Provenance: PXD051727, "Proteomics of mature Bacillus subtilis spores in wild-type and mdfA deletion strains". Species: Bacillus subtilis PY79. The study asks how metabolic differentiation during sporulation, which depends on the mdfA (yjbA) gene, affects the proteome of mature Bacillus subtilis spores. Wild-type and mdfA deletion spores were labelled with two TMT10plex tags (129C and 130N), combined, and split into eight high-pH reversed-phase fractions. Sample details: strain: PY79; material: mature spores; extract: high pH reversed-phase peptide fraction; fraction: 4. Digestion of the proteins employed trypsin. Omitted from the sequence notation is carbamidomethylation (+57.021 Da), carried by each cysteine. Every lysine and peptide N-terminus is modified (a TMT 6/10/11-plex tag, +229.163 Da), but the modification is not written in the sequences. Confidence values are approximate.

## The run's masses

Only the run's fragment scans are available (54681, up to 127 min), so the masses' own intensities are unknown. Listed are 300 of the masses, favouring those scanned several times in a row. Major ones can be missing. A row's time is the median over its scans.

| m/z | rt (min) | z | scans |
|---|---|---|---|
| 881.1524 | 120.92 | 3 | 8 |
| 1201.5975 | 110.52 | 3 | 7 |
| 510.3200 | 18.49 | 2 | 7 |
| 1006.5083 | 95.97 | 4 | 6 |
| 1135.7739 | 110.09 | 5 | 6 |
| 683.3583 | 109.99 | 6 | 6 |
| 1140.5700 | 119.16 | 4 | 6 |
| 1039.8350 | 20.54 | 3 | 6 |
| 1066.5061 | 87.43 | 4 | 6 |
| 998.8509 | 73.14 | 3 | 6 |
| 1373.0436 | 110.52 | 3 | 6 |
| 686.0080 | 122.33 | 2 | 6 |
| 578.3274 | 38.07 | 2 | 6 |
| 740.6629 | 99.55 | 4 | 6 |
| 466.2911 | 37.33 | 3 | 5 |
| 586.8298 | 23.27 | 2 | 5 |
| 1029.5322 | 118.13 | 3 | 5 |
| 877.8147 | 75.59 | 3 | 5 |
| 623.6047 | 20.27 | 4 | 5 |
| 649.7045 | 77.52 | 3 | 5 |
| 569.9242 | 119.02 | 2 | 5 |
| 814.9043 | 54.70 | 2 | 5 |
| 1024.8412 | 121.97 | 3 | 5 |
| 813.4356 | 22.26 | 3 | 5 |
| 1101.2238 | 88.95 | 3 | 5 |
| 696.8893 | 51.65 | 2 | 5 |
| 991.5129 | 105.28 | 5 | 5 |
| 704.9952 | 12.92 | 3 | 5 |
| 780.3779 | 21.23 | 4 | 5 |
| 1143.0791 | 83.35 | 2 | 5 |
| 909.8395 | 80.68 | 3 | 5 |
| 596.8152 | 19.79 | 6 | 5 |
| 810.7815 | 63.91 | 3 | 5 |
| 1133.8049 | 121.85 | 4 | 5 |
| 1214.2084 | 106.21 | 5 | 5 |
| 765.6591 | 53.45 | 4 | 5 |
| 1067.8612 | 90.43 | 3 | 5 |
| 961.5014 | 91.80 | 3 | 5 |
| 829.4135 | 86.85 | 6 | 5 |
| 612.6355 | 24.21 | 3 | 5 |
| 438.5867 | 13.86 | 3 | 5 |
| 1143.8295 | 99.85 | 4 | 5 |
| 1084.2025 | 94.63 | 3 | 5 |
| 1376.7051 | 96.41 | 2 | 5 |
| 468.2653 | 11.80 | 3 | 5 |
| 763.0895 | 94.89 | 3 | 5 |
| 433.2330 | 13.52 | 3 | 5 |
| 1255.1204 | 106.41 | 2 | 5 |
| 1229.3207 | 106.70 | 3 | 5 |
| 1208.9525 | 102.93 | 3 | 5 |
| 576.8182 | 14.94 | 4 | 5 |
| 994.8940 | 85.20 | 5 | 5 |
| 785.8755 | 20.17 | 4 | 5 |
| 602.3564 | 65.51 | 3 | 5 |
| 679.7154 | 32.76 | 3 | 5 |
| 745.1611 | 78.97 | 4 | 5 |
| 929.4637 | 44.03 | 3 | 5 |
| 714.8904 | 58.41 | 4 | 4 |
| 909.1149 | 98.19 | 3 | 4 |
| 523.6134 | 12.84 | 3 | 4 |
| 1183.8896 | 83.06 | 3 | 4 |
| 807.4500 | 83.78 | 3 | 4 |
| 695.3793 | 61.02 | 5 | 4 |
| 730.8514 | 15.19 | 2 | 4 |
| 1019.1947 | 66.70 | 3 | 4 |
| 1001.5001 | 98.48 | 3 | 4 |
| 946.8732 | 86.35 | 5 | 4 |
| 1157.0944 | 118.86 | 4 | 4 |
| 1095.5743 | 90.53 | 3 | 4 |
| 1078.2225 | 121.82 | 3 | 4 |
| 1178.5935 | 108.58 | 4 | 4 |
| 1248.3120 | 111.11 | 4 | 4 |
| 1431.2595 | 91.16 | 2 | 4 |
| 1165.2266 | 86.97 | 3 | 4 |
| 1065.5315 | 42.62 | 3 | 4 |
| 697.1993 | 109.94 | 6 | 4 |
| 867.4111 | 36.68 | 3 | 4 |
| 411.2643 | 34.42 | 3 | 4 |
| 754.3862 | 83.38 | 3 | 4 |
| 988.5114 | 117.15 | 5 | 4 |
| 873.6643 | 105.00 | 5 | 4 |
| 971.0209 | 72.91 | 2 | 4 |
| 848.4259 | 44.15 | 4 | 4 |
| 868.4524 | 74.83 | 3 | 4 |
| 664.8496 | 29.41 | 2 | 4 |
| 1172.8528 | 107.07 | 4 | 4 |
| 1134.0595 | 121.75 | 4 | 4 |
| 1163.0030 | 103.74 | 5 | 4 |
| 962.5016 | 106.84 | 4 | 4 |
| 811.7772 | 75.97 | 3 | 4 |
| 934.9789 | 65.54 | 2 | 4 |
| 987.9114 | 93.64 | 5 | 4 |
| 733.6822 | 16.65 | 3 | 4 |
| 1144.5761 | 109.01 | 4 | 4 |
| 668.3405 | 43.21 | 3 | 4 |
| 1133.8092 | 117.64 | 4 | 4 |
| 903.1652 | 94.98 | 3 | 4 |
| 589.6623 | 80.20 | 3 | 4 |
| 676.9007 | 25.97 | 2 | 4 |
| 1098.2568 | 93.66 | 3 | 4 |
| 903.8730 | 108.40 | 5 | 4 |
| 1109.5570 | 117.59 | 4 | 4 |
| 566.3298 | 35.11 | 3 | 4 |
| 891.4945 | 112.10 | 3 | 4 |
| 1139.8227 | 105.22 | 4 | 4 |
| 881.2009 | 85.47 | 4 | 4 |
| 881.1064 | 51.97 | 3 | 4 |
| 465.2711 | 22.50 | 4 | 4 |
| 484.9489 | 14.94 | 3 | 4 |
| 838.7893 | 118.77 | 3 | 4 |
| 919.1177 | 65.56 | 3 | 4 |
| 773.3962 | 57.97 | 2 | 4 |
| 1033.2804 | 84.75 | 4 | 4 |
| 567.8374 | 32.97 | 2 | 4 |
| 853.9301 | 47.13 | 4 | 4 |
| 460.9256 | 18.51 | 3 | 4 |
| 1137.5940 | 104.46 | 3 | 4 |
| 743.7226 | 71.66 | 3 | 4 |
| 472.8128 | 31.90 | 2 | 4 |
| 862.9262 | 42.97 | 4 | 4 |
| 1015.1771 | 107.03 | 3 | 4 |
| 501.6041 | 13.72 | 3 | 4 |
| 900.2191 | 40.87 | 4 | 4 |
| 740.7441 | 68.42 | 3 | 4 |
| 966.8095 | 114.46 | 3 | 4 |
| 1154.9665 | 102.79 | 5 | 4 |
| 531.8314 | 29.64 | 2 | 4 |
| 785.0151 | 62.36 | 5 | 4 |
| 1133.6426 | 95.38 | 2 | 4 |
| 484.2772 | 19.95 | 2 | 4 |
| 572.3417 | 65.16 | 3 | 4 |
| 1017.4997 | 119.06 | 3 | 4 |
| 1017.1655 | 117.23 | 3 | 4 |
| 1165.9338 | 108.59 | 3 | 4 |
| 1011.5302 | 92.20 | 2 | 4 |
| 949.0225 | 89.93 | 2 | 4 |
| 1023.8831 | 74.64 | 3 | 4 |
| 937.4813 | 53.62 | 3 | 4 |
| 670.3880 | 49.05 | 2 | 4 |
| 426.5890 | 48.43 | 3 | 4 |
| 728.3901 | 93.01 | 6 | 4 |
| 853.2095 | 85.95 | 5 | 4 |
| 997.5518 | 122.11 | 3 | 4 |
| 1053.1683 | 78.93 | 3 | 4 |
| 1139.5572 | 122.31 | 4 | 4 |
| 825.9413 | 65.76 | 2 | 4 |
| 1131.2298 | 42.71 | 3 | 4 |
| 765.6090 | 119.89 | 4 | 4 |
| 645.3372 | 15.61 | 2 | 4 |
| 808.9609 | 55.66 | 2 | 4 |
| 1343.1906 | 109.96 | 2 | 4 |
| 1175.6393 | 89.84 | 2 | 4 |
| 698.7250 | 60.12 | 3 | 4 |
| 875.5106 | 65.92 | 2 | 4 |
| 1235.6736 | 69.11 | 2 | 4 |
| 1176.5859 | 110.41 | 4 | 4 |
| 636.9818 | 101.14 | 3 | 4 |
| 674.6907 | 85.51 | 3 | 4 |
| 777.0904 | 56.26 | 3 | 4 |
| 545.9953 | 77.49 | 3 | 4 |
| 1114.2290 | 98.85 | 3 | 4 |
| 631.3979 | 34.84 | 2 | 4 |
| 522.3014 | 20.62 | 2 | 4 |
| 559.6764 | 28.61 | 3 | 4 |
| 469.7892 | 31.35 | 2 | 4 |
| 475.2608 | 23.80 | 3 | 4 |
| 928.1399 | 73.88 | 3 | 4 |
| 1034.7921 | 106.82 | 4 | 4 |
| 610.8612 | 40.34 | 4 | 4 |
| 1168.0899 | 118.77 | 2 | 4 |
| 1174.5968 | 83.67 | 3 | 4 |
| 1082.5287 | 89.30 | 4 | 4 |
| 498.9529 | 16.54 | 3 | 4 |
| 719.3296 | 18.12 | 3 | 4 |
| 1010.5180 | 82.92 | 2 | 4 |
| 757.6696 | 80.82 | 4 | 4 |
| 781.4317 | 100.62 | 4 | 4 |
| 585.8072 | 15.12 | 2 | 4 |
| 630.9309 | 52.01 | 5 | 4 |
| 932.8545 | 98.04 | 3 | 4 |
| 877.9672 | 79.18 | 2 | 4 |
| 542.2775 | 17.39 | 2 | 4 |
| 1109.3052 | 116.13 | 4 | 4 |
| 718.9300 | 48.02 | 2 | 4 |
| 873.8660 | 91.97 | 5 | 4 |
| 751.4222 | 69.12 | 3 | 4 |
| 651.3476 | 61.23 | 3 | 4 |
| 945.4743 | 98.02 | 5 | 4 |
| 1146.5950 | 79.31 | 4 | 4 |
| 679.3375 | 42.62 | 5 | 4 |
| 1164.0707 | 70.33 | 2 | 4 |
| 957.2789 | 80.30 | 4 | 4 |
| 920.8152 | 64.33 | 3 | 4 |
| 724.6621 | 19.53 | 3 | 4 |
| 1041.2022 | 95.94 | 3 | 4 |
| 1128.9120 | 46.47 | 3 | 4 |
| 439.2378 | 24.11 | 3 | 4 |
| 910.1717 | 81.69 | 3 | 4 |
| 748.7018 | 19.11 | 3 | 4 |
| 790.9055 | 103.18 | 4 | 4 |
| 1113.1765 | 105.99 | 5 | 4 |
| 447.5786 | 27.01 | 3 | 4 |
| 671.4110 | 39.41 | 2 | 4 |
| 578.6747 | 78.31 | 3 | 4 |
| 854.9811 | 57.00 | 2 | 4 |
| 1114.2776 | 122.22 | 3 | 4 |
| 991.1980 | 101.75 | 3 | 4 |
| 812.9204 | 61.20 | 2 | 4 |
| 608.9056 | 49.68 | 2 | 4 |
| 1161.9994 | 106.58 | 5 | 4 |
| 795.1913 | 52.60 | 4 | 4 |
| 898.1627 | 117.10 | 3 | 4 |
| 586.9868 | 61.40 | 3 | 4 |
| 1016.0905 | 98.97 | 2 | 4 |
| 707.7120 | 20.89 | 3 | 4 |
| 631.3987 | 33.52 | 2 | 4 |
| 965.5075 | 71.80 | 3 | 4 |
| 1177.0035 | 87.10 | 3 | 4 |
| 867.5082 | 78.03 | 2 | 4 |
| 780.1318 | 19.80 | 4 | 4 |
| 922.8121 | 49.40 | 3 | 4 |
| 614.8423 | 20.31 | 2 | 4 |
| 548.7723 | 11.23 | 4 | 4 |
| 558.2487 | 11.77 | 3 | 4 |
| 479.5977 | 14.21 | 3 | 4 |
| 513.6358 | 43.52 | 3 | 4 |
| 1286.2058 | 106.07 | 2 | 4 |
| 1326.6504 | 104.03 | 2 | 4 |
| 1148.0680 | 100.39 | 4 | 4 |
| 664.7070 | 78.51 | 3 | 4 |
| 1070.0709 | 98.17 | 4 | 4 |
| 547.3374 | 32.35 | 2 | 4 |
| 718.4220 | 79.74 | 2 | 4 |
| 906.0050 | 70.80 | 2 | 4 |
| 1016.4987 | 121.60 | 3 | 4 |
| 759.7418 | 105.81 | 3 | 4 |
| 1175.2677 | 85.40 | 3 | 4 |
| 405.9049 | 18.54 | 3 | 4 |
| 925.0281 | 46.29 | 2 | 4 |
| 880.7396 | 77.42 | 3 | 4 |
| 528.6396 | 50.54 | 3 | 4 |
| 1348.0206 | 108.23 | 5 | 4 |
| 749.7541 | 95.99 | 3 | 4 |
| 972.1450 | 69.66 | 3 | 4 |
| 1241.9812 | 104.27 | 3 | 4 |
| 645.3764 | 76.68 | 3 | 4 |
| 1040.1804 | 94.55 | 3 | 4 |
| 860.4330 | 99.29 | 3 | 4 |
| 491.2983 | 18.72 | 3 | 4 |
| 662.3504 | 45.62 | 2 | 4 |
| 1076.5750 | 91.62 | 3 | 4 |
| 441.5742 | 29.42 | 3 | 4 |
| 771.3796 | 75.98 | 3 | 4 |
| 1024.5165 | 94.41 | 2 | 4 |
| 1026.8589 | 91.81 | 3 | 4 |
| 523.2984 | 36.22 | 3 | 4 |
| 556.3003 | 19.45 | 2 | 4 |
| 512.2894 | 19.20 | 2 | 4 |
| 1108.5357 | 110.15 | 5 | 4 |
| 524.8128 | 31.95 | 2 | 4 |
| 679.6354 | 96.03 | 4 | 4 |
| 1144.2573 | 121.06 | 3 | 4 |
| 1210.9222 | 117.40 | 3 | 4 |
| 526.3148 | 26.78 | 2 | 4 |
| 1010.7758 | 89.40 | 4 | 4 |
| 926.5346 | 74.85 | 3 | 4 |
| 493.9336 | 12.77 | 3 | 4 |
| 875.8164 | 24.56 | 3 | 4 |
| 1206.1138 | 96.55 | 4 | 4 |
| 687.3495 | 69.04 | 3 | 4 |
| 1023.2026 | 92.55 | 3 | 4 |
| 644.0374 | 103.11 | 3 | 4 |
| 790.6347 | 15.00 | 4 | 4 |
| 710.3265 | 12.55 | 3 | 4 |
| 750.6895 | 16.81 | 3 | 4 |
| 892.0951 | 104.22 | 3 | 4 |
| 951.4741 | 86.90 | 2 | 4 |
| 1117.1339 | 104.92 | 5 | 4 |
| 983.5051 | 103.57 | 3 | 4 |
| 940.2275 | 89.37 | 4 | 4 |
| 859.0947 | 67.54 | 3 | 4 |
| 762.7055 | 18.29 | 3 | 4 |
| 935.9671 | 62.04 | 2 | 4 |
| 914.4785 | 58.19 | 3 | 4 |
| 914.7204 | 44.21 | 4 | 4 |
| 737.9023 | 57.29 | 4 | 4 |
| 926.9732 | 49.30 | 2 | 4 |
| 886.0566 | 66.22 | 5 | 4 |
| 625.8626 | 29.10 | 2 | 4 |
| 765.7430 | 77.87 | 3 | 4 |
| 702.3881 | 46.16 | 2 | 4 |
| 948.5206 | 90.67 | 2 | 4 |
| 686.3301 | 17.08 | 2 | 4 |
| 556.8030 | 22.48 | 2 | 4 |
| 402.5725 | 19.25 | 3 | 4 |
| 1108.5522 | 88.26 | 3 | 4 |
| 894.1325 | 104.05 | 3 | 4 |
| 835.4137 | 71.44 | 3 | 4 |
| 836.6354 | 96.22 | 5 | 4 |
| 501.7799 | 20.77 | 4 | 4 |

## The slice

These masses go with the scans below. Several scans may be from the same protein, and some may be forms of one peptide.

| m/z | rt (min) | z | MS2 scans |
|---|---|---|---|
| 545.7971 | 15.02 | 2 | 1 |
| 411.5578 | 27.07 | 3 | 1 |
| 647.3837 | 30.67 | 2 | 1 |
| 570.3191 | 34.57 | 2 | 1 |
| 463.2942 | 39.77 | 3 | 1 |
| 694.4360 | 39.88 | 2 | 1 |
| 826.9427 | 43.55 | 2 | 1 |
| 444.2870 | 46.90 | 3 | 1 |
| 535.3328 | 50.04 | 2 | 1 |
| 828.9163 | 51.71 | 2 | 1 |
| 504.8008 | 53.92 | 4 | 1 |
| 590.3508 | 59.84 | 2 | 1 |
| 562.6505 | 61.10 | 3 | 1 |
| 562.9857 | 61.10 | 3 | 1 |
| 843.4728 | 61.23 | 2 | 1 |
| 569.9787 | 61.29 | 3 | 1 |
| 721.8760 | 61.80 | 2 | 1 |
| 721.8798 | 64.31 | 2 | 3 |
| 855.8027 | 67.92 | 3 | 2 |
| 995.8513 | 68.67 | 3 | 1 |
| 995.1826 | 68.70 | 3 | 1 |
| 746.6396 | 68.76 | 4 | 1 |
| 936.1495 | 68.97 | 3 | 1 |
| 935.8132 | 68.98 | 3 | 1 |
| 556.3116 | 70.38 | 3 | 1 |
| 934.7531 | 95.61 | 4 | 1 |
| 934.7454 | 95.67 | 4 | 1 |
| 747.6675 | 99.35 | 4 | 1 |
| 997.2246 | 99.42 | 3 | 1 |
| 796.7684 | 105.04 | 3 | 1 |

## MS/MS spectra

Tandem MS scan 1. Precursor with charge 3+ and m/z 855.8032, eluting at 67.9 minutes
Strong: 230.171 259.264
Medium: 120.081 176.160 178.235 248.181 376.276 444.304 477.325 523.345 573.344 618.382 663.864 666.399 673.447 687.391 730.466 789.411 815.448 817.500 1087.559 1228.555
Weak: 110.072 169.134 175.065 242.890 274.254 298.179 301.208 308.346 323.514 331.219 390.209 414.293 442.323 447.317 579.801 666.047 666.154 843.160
Peak annotations:
  376.276 y1 +K
  477.325 y2 +T
  673.447 y4 +PV
  730.466 y5 +G
  817.500 y6 +S
  331.219 b1 +T
  444.304 b2 +I
  573.344 b3 +E
  687.391 b4 +N
  815.448 b5 +Q
  1087.559 b8 +SGQ
  298.179 internal PVT
  120.081 immonium F
  230.171 tag ion
Rank 1: TIENQSGQATIEFVSGPVTK as its M+1 isotope [near certain]
Source protein: Uncharacterized protein YojN (yojN, O31850)

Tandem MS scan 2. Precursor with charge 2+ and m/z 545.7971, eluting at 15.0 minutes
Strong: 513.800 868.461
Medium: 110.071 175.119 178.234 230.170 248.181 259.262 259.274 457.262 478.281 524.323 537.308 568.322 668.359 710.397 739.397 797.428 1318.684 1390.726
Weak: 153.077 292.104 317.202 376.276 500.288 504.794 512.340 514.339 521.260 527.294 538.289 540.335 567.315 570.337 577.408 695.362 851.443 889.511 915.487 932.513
Peak annotations:
  175.119 y1 +R
  570.337 y5
  317.202 b1 +S
  521.260 b3 +GM[+15.9949]
  710.397 y7-CH4SO
  457.262 b3-CH4SO
  668.359 b5-CH4SO
  739.397 b6-CH4SO
  513.800 p-CH4SO²⁺
  230.170 tag ion
Rank 1: SGM[+15.9949]PNAIR [very likely]
Source protein: Nicotinate phosphoribosyltransferase (pncB, O32090)

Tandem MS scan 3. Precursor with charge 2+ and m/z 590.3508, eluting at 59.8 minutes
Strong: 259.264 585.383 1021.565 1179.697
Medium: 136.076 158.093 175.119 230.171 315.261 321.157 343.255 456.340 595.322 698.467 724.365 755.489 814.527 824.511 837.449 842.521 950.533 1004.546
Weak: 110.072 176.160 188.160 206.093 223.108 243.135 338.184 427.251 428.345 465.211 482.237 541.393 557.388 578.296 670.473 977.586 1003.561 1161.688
Peak annotations:
  175.119 y1 +R
  338.184 y2 +Y
  482.237 y4 +GS
  595.322 y5 +I
  724.365 y6 +E
  837.449 y7 +I
  343.255 b1 +L
  456.340 b2 +I
  585.383 b3 +E
  698.467 b4 +I
  755.489 b5 +G
  842.521 b6 +S
  158.093 y1-NH3
  321.157 y2-NH3
  465.211 y4-NH3
  578.296 y5-NH3
  824.511 b6-H2O
  315.261 a1
  428.345 a2
  557.388 a3
  670.473 a4
  814.527 a6
  1179.697 p
  136.076 immonium Y
  230.171 tag ion
Rank 1: LIEIGSYR [near certain]
Source protein: Small ribosomal subunit protein uS13 (rpsM, P20282)

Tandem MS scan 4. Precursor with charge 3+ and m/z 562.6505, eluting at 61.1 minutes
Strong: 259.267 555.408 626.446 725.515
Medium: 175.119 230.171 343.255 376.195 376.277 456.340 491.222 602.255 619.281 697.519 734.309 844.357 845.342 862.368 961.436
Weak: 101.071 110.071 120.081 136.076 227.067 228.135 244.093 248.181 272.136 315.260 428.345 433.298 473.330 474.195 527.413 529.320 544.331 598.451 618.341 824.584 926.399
Peak annotations:
  175.119 y1 +R
  376.195 y3 +SN
  491.222 y4 +D
  619.281 y5 +Q
  734.309 y6 +D
  862.368 y7 +Q
  961.436 y8 +V
  343.255 b1 +L
  456.340 b2 +I
  555.408 b3 +V
  626.446 b4 +A
  725.515 b5 +V
  824.584 b6 +V
  272.136 y2-NH3
  474.195 y4-NH3
  602.255 y5-NH3
  844.357 y7-H2O
  845.342 y7-NH3
  315.260 a1
  428.345 a2
  527.413 a3
  598.451 a4
  697.519 a5
  228.135 internal VQ
  244.093 internal QD
  101.071 immonium Q
  230.171 tag ion
Rank 1: LIVAVVQDQDSNR [near certain]
Source protein: Cyclic di-AMP receptor A (darA, P37538)

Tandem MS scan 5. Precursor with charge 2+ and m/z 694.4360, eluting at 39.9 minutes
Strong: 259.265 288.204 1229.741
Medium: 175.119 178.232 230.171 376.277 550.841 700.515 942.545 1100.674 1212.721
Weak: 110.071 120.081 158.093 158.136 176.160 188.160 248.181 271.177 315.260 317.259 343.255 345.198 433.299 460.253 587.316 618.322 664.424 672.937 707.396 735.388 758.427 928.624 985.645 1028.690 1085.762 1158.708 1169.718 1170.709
Peak annotations:
  175.119 y1 +R
  288.204 y2 +L
  460.253 y4 +GD
  343.255 b1 +L
  700.515 b2 +K
  928.624 b4 +VE
  985.645 b5 +G
  1100.674 b6 +D
  550.841 b6²⁺
  158.093 y1-NH3
  271.177 y2-NH3
  315.260 a1
  230.171 tag ion
Rank 1: LKVEGDLR [near certain]
Source protein: Small ribosomal subunit protein uS13 (rpsM, P20282)

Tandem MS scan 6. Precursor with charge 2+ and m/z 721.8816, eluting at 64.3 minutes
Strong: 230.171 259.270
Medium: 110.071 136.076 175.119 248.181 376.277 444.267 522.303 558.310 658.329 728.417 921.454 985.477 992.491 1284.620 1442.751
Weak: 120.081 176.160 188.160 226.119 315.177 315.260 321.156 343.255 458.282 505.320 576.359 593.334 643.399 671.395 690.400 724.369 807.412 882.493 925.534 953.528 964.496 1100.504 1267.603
Peak annotations:
  175.119 y1 +R
  522.303 y4 +ALY
  985.477 y8
  343.255 b1 +L
  321.156 y2-NH3
  315.260 a1
  120.081 immonium F
  136.076 immonium Y
  230.171 tag ion
Rank 1: LNFDSNALYR as its M+1 isotope [toss-up]
Source protein: Succinate--CoA ligase [ADP-forming] subunit beta (sucC, P80886), if the peptide is right

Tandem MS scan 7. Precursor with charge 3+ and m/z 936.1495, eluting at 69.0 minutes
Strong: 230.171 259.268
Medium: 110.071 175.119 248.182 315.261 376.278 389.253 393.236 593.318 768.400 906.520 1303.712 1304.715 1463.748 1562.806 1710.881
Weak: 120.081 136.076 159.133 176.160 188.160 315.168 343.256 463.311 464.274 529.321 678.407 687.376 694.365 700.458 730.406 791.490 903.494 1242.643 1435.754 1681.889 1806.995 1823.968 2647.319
Peak annotations:
  175.119 y1 +R
  389.253 y3 +TL
  768.400 y6 +TYD
  1242.643 y10
  393.236 b1 +Y
  464.274 b2 +A
  593.318 b3 +E
  694.365 b4 +T
  1303.712 b7 +HKD
  1463.748 b8 +C
  1562.806 b9 +V
  1435.754 a8
  110.071 immonium H
  120.081 immonium F
  136.076 immonium Y
  230.171 tag ion
  1304.715 b7 iso1
Rank 1: YAETHKDCVFLVDTYDTLR as its M+2 isotope [near certain]
Source protein: Nicotinate phosphoribosyltransferase (pncB, O32090)

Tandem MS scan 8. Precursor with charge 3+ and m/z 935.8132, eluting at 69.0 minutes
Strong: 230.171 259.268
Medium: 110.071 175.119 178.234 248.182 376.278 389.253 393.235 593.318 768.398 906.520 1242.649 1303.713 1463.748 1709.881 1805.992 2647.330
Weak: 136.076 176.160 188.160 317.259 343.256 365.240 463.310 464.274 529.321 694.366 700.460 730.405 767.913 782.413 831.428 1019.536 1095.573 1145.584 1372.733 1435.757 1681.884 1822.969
Peak annotations:
  175.119 y1 +R
  389.253 y3 +TL
  768.398 y6 +TYD
  1095.573 y9 +LVD
  1242.649 y10 +F
  393.235 b1 +Y
  464.274 b2 +A
  593.318 b3 +E
  694.366 b4 +T
  831.428 b5 +H
  1303.713 b7 +KD
  1463.748 b8 +C
  1709.881 b10 +VF
  1822.969 b11 +L
  365.240 a1
  1435.757 a8
  1681.884 a10
  110.071 immonium H
  136.076 immonium Y
  230.171 tag ion
Rank 1: YAETHKDCVFLVDTYDTLR as its M+1 isotope [near certain]
Source protein: Nicotinate phosphoribosyltransferase (pncB, O32090)

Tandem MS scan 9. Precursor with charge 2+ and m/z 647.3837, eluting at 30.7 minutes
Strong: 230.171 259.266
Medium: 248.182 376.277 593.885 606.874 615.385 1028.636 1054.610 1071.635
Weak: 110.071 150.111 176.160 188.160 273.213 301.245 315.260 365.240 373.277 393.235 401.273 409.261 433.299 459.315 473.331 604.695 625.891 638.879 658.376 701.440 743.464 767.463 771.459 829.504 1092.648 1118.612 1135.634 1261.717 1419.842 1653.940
Peak annotations:
  376.277 y1 +K
  658.376 b4
  771.459 b5 +L
  459.315 y2-CH4SO
  743.464 a5
  615.385 p-CH4SO²⁺
  638.879 p-NH3²⁺
  230.171 tag ion
Rank 1: NISNLM[+15.9949]K [very likely]
Source protein: ESX secretion system protein YueB (yueB, O32101)

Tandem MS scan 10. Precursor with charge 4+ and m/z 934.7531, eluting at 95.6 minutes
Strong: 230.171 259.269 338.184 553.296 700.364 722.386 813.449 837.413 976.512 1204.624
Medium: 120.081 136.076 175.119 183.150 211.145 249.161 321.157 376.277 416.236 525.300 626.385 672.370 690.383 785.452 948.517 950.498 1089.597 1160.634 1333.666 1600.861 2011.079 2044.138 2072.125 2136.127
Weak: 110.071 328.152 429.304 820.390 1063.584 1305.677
Peak annotations:
  175.119 y1 +R
  338.184 y2 +Y
  722.386 y6
  837.413 y7 +N[+0.9840]
  950.498 y8 +L
  1063.584 y9 +I
  1160.634 y10 +P
  1600.861 y14
  416.236 b2 +EG
  553.296 b3 +H
  700.364 b4 +F
  813.449 b5 +L
  976.512 b6 +Y
  1089.597 b7 +I
  1204.624 b8 +D
  1333.666 b9 +E
  2136.127 b14
  321.157 y2-NH3
  820.390 y7-NH3
  2072.125 b14-CH4SO
  525.300 a3
  672.370 a4
  785.452 a5
  948.517 a6
  1305.677 a9
  183.150 internal LP-CO
  211.145 internal LP
  328.152 internal PET
  429.304 internal AK
  690.383 internal NM[+15.9949]AK
  110.071 immonium H
  120.081 immonium F
  136.076 immonium Y
  230.171 tag ion
Rank 1: EGHFLYIDEINM[+15.9949]AKPETLPILN[+0.9840]GVLDYR [near certain]
Source protein: Uncharacterized protein YojN (yojN, O31850)

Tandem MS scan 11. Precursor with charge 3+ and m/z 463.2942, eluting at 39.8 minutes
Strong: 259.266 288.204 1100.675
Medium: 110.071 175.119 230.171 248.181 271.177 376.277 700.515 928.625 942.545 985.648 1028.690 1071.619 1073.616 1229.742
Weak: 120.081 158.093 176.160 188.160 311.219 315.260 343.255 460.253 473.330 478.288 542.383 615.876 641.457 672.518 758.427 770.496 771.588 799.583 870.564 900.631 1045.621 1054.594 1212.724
Same neutral mass as scan 5, in a different charge state and at about the same time. Recurring here: that scan's b1, b2, b4, b5, b6, y1, y2 and y4.
Peak annotations:
  175.119 y1 +R
  288.204 y2 +L
  460.253 y4 +GD
  1045.621 y7 +KVE
  343.255 b1 +L
  700.515 b2 +K
  799.583 b3 +V
  928.625 b4 +E
  985.648 b5 +G
  1100.675 b6 +D
  158.093 y1-NH3
  271.177 y2-NH3
  315.260 a1
  672.518 a2
  771.588 a3
  900.631 a4
  230.171 tag ion
Rank 1: LKVEGDLR [near certain]
Source protein: Small ribosomal subunit protein uS13 (rpsM, P20282)

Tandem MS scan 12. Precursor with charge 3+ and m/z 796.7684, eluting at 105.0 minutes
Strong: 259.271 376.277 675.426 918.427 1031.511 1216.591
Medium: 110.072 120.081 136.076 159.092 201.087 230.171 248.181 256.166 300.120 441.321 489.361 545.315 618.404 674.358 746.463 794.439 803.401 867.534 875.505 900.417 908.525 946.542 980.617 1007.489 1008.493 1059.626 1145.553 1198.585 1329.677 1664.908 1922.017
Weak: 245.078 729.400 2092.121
Peak annotations:
  376.277 y1 +K
  489.361 y2 +L
  618.404 y3 +E
  675.426 y4 +G
  746.463 y5 +A
  875.505 y6 +E
  946.542 y7 +A
  1059.626 y8 +L
  545.315 b3 +DLS
  674.358 b4 +E
  803.401 b5 +E
  918.427 b6 +D
  1031.511 b7 +I
  1145.553 b8 +N
  1216.591 b9 +A
  1329.677 b10 +L
  900.417 b6-H2O
  1198.585 b9-H2O
  201.087 internal AE
  245.078 internal ED
  230.171 tag ion
Rank 1: DLSEEDINALLAEAGELK [near certain]
Source protein: Ornithine carbamoyltransferase (argF, P18186)

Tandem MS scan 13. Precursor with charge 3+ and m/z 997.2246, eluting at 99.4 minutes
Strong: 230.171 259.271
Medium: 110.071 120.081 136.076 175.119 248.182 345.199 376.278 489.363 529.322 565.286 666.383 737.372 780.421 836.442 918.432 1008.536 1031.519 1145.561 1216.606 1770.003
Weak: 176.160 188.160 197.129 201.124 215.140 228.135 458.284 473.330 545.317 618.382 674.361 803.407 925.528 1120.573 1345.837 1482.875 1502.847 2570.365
Peak annotations:
  376.278 y1 +K
  618.382 y3 +QN
  1345.837 y8
  345.199 b1 +D
  458.284 b2 +L
  545.317 b3 +S
  674.361 b4 +E
  803.407 b5 +E
  918.432 b6 +D
  1031.519 b7 +I
  1145.561 b8 +N
  1216.606 b9 +A
  230.171 tag ion
Rank 1: DLSEEDINALLAEAGELKQNK as its M+2 isotope [near certain]
Source protein: Ornithine carbamoyltransferase (argF, P18186)

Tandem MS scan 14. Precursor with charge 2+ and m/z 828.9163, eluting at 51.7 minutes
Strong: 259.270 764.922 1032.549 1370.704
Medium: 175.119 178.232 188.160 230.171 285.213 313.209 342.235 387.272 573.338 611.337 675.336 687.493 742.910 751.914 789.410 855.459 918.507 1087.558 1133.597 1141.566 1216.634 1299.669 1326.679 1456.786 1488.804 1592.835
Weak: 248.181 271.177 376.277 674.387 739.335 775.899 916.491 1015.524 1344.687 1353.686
Peak annotations:
  175.119 y1 +R
  387.272 y3 +VI
  573.338 y5 +GE
  674.387 y6 +T
  918.507 y8 +PF
  1032.549 y9 +N
  1133.597 y10 +T
  739.335 b4
  271.177 y2-NH3
  1015.524 y9-NH3
  1216.634 y11-CH4SO
  675.336 b4-CH4SO
  230.171 tag ion
Rank 1: M[+15.9949]M[+15.9949]TNPFTGEVIR [near certain]
Source protein: Uncharacterized protein YojN (yojN, O31850)

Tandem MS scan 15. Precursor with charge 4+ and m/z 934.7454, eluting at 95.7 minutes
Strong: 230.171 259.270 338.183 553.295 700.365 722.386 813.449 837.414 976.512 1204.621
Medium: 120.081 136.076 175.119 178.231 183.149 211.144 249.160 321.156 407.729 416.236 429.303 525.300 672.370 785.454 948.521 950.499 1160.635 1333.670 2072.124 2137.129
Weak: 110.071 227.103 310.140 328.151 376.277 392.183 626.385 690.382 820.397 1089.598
Same precursor as scan 10 and at about the same time. Recurring here: scan 10's b8, b9, y1, y2, y6, y7, y8 and y10.
Peak annotations:
  175.119 y1 +R
  338.183 y2 +Y
  722.386 y6
  837.414 y7 +N[+0.9840]
  950.499 y8 +L
  1160.635 y10 +PI
  416.236 b2 +EG
  553.295 b3 +H
  700.365 b4 +F
  813.449 b5 +L
  976.512 b6 +Y
  1089.598 b7 +I
  1204.621 b8 +D
  1333.670 b9 +E
  321.156 y2-NH3
  2072.124 b14-CH4SO
  525.300 a3
  672.370 a4
  785.454 a5
  948.521 a6
  183.149 internal LP-CO
  211.144 internal LP
  227.103 internal PE
  310.140 internal PET-H2O
  328.151 internal PET
  392.183 internal YID
  429.303 internal AK
  690.382 internal NM[+15.9949]AK
  110.071 immonium H
  120.081 immonium F
  136.076 immonium Y
  230.171 tag ion
Rank 1: EGHFLYIDEINM[+15.9949]AKPETLPILN[+0.9840]GVLDYR [near certain]
Source protein: Uncharacterized protein YojN (yojN, O31850)

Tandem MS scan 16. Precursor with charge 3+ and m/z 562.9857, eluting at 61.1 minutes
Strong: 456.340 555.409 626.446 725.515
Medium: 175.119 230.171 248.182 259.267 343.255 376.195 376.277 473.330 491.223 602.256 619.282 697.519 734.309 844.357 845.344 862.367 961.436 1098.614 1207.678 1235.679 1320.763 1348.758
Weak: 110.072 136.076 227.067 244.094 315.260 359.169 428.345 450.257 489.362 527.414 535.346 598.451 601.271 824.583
Peak annotations:
  175.119 y1 +R
  376.195 y3 +SN
  491.223 y4 +D
  619.282 y5 +Q
  734.309 y6 +D
  862.367 y7 +Q
  961.436 y8 +V
  343.255 b1 +L
  456.340 b2 +I
  555.409 b3 +V
  626.446 b4 +A
  725.515 b5 +V
  824.583 b6 +V
  359.169 y3-NH3
  601.271 y5-H2O
  602.256 y5-NH3
  844.357 y7-H2O
  845.344 y7-NH3
  315.260 a1
  428.345 a2
  527.414 a3
  598.451 a4
  697.519 a5
  244.094 internal QD
  230.171 tag ion
Rank 1: LIVAVVQDQDSNR as its M+1 isotope [near certain]
Source protein: Cyclic di-AMP receptor A (darA, P37538)

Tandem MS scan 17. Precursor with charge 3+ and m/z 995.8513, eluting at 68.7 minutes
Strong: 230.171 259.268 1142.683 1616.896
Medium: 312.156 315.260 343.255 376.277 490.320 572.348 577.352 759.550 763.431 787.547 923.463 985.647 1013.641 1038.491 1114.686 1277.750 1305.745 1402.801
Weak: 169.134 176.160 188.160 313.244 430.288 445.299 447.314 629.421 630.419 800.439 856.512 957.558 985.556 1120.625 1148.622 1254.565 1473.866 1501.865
Peak annotations:
  376.277 y1 +K
  490.320 y2 +N
  577.352 y3 +S
  763.431 y4 +W
  923.463 y5 +C
  1038.491 y6 +D
  1254.565 y8 +SE
  343.255 b1 +I
  430.288 b2 +S
  787.547 b3 +K
  1013.641 b5 +PE
  1142.683 b6 +E
  1305.745 b7 +Y
  1402.801 b8 +P
  1501.865 b9 +V
  1616.896 b10 +D
  800.439 b10-NH3²⁺
  315.260 a1
  759.550 a3
  985.647 a5
  1114.686 a6
  1277.750 a7
  1473.866 a9
  312.156 internal PVD
  445.299 internal SK
  230.171 tag ion
Rank 1: ISKPEEYPVDLSEDCWSNK as its M+2 isotope [near certain]
Source protein: Nicotinate phosphoribosyltransferase (pncB, O32090)

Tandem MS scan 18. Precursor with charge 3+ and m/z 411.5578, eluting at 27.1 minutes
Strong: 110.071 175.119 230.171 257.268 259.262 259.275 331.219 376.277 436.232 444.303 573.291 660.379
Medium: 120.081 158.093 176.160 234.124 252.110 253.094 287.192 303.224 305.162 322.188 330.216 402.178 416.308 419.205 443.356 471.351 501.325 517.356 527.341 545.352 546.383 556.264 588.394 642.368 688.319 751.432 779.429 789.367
Peak annotations:
  175.119 y1 +R
  322.188 y2 +F
  436.232 y3 +N
  573.291 y4 +H
  688.319 y5 +D
  789.367 y6 +T
  331.219 b1 +T
  444.303 b2 +L
  545.352 b3 +T
  660.379 b4 +D
  158.093 y1-NH3
  305.162 y2-NH3
  419.205 y3-NH3
  556.264 y4-NH3
  527.341 b3-H2O
  642.368 b4-H2O
  779.429 b5-H2O
  303.224 a1
  416.308 a2
  517.356 a3
  252.110 internal HN
  253.094 internal DH
  110.071 immonium H
  120.081 immonium F
  230.171 tag ion
Rank 1: TLTDHNFR [near certain]
Source protein: Cyclic di-AMP receptor A (darA, P37538)

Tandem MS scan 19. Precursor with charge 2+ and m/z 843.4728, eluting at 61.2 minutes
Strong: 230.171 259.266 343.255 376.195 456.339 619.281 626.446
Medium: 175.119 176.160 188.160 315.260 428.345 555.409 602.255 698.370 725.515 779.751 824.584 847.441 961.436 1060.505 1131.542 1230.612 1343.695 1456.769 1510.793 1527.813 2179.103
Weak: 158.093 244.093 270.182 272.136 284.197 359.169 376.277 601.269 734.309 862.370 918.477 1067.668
Same neutral mass as scan 4, at another charge and at about the same time. Shared peaks include scan 4's b5, b6, y1, y3, y5, y6, y7 and y8.
Peak annotations:
  175.119 y1 +R
  376.195 y3 +SN
  619.281 y5 +QD
  734.309 y6 +D
  862.370 y7 +Q
  961.436 y8 +V
  1060.505 y9 +V
  1131.542 y10 +A
  1230.612 y11 +V
  1343.695 y12 +I
  343.255 b1 +L
  456.339 b2 +I
  555.409 b3 +V
  626.446 b4 +A
  725.515 b5 +V
  824.584 b6 +V
  1067.668 b8 +QD
  158.093 y1-NH3
  272.136 y2-NH3
  359.169 y3-NH3
  601.269 y5-H2O
  602.255 y5-NH3
  315.260 a1
  428.345 a2
  244.093 internal QD
  270.182 internal VAV
  284.197 internal IVA
  230.171 tag ion
Rank 1: LIVAVVQDQDSNR [near certain]
Source protein: Cyclic di-AMP receptor A (darA, P37538)

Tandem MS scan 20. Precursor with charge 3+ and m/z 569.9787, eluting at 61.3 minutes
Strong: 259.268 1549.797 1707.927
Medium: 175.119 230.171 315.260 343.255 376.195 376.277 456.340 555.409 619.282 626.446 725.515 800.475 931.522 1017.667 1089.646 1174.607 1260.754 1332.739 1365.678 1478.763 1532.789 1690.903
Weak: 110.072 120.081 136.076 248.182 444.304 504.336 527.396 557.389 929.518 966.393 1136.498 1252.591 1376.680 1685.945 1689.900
Compared with scan 19, this peptide measures about 21.98 Da heavier. Shared peaks include that scan's b1, b2, b3, b4, b5, y1, y3 and y5. Shifted by that mass: that scan's b8 to 1089.646, y11 to 1252.591, y12 to 1365.678.
Peak annotations:
  175.119 y1 +R
  376.195 y3 +SN
  619.282 y5 +QD
  1252.591 y11
  1365.678 y12 +I
  343.255 b1 +L
  456.340 b2 +I
  555.409 b3 +V
  626.446 b4 +A
  725.515 b5 +V
  1089.646 b8 +VQD[+21.9819]
  1332.739 b10 +QD
  966.393 y8-NH3
  1136.498 y10-NH3
  315.260 a1
  1707.927 p
  230.171 tag ion
Rank 1: LIVAVVQDQDSNR + a sodium ion in place of a proton (+21.982 Da) (site open) [very likely]
Source protein: Cyclic di-AMP receptor A (darA, P37538)

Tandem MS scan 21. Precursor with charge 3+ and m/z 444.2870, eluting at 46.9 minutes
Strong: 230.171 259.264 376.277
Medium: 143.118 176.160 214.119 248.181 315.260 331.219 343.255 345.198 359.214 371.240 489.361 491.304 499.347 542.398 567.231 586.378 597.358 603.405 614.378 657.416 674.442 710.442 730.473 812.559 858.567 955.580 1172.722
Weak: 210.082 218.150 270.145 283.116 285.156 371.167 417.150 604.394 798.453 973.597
Peak annotations:
  376.277 y1 +K
  491.304 y2 +D
  604.394 y3 +I
  343.255 b1 +I
  614.378 b3 +RD
  955.580 b6 +IID
  586.378 y3-H2O
  597.358 b3-NH3
  710.442 b4-NH3
  315.260 a1
  230.171 tag ion
Rank 1: IRDIIDK [likely] / DIRILDK [long shot]
The evidence is split between these peptides.
Source protein: Small ribosomal subunit protein uS13 (rpsM, P20282) (or a close relative), if the peptide is right

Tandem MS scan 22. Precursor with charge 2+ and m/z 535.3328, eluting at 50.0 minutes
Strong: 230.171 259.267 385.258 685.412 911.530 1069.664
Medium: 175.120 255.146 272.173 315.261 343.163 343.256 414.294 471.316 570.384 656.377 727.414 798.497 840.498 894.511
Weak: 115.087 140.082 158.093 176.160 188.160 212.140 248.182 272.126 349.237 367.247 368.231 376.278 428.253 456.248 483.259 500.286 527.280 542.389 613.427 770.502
Peak annotations:
  175.120 y1 +R
  272.173 y2 +P
  385.258 y3 +I
  500.286 y4 +D
  656.377 y6 +GV
  727.414 y7 +A
  343.256 b1 +I
  414.294 b2 +A
  471.316 b3 +G
  570.384 b4 +V
  685.412 b5 +D
  798.497 b6 +I
  158.093 y1-NH3
  255.146 y2-NH3
  367.247 y3-H2O
  368.231 y3-NH3
  483.259 y4-NH3
  315.261 a1
  542.389 a4
  770.502 a6
  1069.664 p
  272.126 internal GVD
  343.163 internal AGVD
  230.171 tag ion
Rank 1: IAGVDIPR [near certain]
Source protein: Small ribosomal subunit protein uS13 (rpsM, P20282)

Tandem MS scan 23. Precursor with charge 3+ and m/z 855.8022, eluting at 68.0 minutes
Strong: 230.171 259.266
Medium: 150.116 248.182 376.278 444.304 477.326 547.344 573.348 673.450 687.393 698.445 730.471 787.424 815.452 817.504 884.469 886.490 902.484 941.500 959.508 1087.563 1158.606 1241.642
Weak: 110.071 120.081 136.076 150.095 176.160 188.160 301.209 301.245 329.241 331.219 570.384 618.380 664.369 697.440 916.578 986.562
Peak annotations:
  376.278 y1 +K
  477.326 y2 +T
  673.450 y4 +PV
  730.471 y5 +G
  817.504 y6 +S
  916.578 y7 +V
  331.219 b1 +T
  444.304 b2 +I
  573.348 b3 +E
  687.393 b4 +N
  815.452 b5 +Q
  902.484 b6 +S
  959.508 b7 +G
  1087.563 b8 +Q
  1158.606 b9 +A
  884.469 b6-H2O
  941.500 b7-H2O
  1241.642 b10-H2O
  120.081 immonium F
  230.171 tag ion
Rank 1: TIENQSGQATIEFVSGPVTK as its M+1 isotope [near certain]
Source protein: Uncharacterized protein YojN (yojN, O31850)

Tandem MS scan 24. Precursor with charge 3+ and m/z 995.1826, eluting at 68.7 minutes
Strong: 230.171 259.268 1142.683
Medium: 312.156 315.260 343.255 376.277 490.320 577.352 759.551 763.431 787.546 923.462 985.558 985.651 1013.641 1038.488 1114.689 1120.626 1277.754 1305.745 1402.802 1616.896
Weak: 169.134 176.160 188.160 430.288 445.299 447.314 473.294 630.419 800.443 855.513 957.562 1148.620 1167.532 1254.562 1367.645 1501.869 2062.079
Peak annotations:
  376.277 y1 +K
  490.320 y2 +N
  577.352 y3 +S
  763.431 y4 +W
  923.462 y5 +C
  1038.488 y6 +D
  1167.532 y7 +E
  1254.562 y8 +S
  1367.645 y9 +L
  343.255 b1 +I
  430.288 b2 +S
  787.546 b3 +K
  1013.641 b5 +PE
  1142.683 b6 +E
  1305.745 b7 +Y
  1402.802 b8 +P
  1501.869 b9 +V
  1616.896 b10 +D
  473.294 y2-NH3
  800.443 b10-NH3²⁺
  315.260 a1
  759.551 a3
  985.651 a5
  1114.689 a6
  1277.754 a7
  312.156 internal PVD
  445.299 internal SK
  230.171 tag ion
Rank 1: ISKPEEYPVDLSEDCWSNK [near certain]
Source protein: Nicotinate phosphoribosyltransferase (pncB, O32090)

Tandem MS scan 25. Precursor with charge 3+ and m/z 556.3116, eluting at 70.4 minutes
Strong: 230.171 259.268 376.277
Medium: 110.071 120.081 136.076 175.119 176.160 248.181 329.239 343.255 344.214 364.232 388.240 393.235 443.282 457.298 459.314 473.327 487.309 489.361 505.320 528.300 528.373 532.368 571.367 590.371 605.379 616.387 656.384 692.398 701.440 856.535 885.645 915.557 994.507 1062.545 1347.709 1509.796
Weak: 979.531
Peak annotations: none
Rank 1: no confident match

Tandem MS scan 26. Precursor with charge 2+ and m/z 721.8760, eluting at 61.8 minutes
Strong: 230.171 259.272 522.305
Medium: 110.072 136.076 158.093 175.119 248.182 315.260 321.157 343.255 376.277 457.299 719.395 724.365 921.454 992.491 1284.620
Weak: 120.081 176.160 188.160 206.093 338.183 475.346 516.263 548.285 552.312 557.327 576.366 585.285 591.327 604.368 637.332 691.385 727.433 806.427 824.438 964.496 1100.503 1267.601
Peak annotations:
  175.119 y1 +R
  724.365 y6
  1100.503 y9 +NFD
  343.255 b1 +L
  457.299 b2 +N
  604.368 b3 +F
  719.395 b4 +D
  158.093 y1-NH3
  548.285 y4-H2O
  315.260 a1
  120.081 immonium F
  136.076 immonium Y
  230.171 tag ion
Rank 1: LNFDTGIYDR [near certain]
Source protein: PpsC plipastatin synthetase (ppsC, Q71EH0)

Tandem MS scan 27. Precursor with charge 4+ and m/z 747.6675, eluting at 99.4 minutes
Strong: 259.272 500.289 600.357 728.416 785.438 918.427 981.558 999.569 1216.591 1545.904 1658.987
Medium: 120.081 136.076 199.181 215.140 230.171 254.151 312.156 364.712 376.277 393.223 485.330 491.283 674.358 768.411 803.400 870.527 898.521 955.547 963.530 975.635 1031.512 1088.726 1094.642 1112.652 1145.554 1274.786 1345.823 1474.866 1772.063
Compared with scan 12, the neutral mass is about 599.36 Da heavier. The peaks in common include that scan's b4, b5, b6, b7, b8, b9 and y1. Shifted by that mass: scan 12's y2 to 1088.726 (y5 here), y4 to 1274.786 (y7 here), y5 to 1345.823 (y8 here), y6 to 1474.866 (y9 here), y7 to 1545.904 (y10 here).
Peak annotations:
  376.277 y1 +K
  975.635 y4 +KQN
  1088.726 y5 +L
  1274.786 y7 +GE
  1345.823 y8 +A
  1474.866 y9 +E
  1545.904 y10 +A
  1658.987 y11 +L
  1772.063 y12 +L
  674.358 b4
  803.400 b5 +E
  918.427 b6 +D
  1031.512 b7 +I
  1145.554 b8 +N
  1216.591 b9 +A
  230.171 tag ion
Rank 1: DLSEEDINALLAEAGELKQNK [near certain]
Source protein: Ornithine carbamoyltransferase (argF, P18186)

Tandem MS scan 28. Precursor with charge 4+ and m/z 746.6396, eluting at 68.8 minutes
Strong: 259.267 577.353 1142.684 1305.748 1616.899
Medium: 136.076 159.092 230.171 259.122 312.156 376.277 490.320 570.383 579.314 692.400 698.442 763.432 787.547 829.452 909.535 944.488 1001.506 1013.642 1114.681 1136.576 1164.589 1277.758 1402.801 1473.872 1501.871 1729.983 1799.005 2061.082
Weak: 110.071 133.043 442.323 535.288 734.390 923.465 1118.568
Same neutral mass as scan 24, in a different charge state and at about the same time. Recurring here: scan 24's b8, b9, b10, y1, y2, y3, y4 and y5.
Peak annotations:
  376.277 y1 +K
  490.320 y2 +N
  577.353 y3 +S
  763.432 y4 +W
  923.465 y5 +C
  787.547 b3 +ISK
  1013.642 b5 +PE
  1142.684 b6 +E
  1305.748 b7 +Y
  1402.801 b8 +P
  1501.871 b9 +V
  1616.899 b10 +D
  1729.983 b11 +L
  2061.082 b14 +SED
  1799.005 b12-H2O
  1277.758 a7
  1473.872 a9
  312.156 internal PVD
  133.043 immonium C(cam)
  136.076 immonium Y
  159.092 immonium W
  230.171 tag ion
Rank 1: ISKPEEYPVDLSEDCWSNK [near certain]
Source protein: Nicotinate phosphoribosyltransferase (pncB, O32090)

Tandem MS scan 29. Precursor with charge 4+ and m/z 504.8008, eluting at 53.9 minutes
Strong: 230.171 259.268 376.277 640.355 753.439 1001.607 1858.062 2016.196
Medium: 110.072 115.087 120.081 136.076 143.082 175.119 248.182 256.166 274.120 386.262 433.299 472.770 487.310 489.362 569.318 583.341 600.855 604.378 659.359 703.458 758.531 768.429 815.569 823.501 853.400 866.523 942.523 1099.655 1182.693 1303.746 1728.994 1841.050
Peak annotations:
  175.119 y1 +R
  815.569 y5
  1303.746 y9
  1728.994 b11
  583.341 b3-NH3
  2016.196 p
  230.171 tag ion
Rank 1: VRDLTEEELGKIR [very likely]
Source protein: Small ribosomal subunit protein uS13 (rpsM, P20282)

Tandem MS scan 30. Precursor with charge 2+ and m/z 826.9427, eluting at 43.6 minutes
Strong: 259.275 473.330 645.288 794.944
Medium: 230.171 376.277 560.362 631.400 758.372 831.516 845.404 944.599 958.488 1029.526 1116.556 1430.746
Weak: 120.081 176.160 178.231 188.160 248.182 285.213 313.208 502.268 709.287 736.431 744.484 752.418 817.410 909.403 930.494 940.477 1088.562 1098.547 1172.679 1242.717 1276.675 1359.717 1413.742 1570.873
Peak annotations:
  376.277 y1 +K
  473.330 y2 +P
  560.362 y3 +S
  631.400 y4 +A
  744.484 y5 +I
  831.516 y6 +S
  944.599 y7 +I
  1276.675 y10 +GCD
  709.287 b4
  909.403 b6 +IS
  645.288 b4-CH4SO
  758.372 b5-CH4SO
  845.404 b6-CH4SO
  958.488 b7-CH4SO
  1029.526 b8-CH4SO
  1116.556 b9-CH4SO
  794.944 p-CH4SO²⁺
  230.171 tag ion
Rank 1: M[+15.9949]GCDISIASPK [near certain]
Source protein: Ornithine carbamoyltransferase (argF, P18186)

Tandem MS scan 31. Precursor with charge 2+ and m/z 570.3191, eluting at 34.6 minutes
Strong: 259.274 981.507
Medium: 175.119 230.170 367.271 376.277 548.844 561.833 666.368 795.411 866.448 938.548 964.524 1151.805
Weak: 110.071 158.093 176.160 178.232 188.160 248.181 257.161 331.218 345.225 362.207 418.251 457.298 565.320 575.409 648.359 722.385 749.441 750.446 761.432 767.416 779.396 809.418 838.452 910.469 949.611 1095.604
Peak annotations:
  175.119 y1 +R
  345.225 y3 +AV
  722.385 y6 +FTE
  809.418 y7 +S
  331.218 b1 +T
  418.251 b2 +S
  565.320 b3 +F
  666.368 b4 +T
  795.411 b5 +E
  866.448 b6 +A
  158.093 y1-NH3
  257.161 y2-NH3
  648.359 b4-H2O
  767.416 a5
  838.452 a6
  230.170 tag ion
Rank 1: TSFTEAVR [near certain]
Source protein: Uncharacterized protein YxkF (yxkF, P94359)

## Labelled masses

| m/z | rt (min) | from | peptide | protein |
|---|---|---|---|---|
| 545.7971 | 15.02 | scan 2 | SGM[+15.9949]PNAIR | pncB |
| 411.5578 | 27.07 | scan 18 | TLTDHNFR | darA |
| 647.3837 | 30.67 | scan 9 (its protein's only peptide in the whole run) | NISNLM[+15.9949]K | yueB (rests on one peptide) |
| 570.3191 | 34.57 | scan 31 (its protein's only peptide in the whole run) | TSFTEAVR | yxkF (rests on one peptide) |
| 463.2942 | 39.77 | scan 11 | LKVEGDLR | rpsM |
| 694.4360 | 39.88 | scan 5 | LKVEGDLR | rpsM |
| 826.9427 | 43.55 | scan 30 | M[+15.9949]GCDISIASPK | argF |
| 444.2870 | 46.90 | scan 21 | IRDIIDK (uncertain) | rpsM (or a close relative), if the peptide is right |
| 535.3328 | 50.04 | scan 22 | IAGVDIPR | rpsM |
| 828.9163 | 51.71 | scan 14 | M[+15.9949]M[+15.9949]TNPFTGEVIR | yojN |
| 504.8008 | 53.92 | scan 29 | VRDLTEEELGKIR | rpsM |
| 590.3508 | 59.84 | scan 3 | LIEIGSYR | rpsM |
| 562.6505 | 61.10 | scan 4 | LIVAVVQDQDSNR | darA |
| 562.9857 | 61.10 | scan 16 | LIVAVVQDQDSNR as its M+1 isotope | darA |
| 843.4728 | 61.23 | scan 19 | LIVAVVQDQDSNR | darA |
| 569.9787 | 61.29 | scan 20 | LIVAVVQDQDSNR + a sodium ion in place of a proton (+21.982 Da) (site open) | darA |
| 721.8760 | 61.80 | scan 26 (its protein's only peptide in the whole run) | LNFDTGIYDR | ppsC (rests on one peptide) |
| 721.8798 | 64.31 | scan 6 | LNFDSNALYR as its M+1 isotope (uncertain) | sucC, if the peptide is right |
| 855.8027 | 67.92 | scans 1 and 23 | TIENQSGQATIEFVSGPVTK as its M+1 isotope | yojN |
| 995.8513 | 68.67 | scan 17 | ISKPEEYPVDLSEDCWSNK as its M+2 isotope | pncB |
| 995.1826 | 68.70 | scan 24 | ISKPEEYPVDLSEDCWSNK | pncB |
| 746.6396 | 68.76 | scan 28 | ISKPEEYPVDLSEDCWSNK | pncB |
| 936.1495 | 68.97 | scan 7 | YAETHKDCVFLVDTYDTLR as its M+2 isotope | pncB |
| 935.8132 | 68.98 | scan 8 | YAETHKDCVFLVDTYDTLR as its M+1 isotope | pncB |
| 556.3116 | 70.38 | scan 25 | unlabelled | - |
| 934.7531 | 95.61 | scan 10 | EGHFLYIDEINM[+15.9949]AKPETLPILN[+0.9840]GVLDYR | yojN |
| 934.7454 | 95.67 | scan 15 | EGHFLYIDEINM[+15.9949]AKPETLPILN[+0.9840]GVLDYR | yojN |
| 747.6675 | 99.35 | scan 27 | DLSEEDINALLAEAGELKQNK | argF |
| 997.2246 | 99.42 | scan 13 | DLSEEDINALLAEAGELKQNK as its M+2 isotope | argF |
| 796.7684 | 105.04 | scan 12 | DLSEEDINALLAEAGELK | argF |

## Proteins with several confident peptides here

- Scans 1, 10, 14, 15 and 23: 3 peptides of Uncharacterized protein YojN (yojN, O31850). These scans cover residues 112-131, 135-162 and 164-175 of its 304 residues.
- Scans 2, 7, 8, 17, 24 and 28: 3 peptides of Nicotinate phosphoribosyltransferase (pncB, O32090). These scans cover residues 222-248 and 454-472 of its 490 residues.
- Scans 3, 5, 11, 22 and 29: 4 peptides of Small ribosomal subunit protein uS13 (rpsM, P20282). These scans cover residues 4-11, 45-57, 63-70 and 80-87 of its 121 residues. Scan 21 may belong here too.
- Scans 4, 16, 18, 19 and 20: 2 peptides of Cyclic di-AMP receptor A (darA, P37538). These scans cover residues 3-15 and 19-26 of its 109 residues.
- Scans 12, 13, 27 and 30: 3 peptides of Ornithine carbamoyltransferase (argF, P18186). These scans cover residues 19-39 and 178-188 of its 319 residues.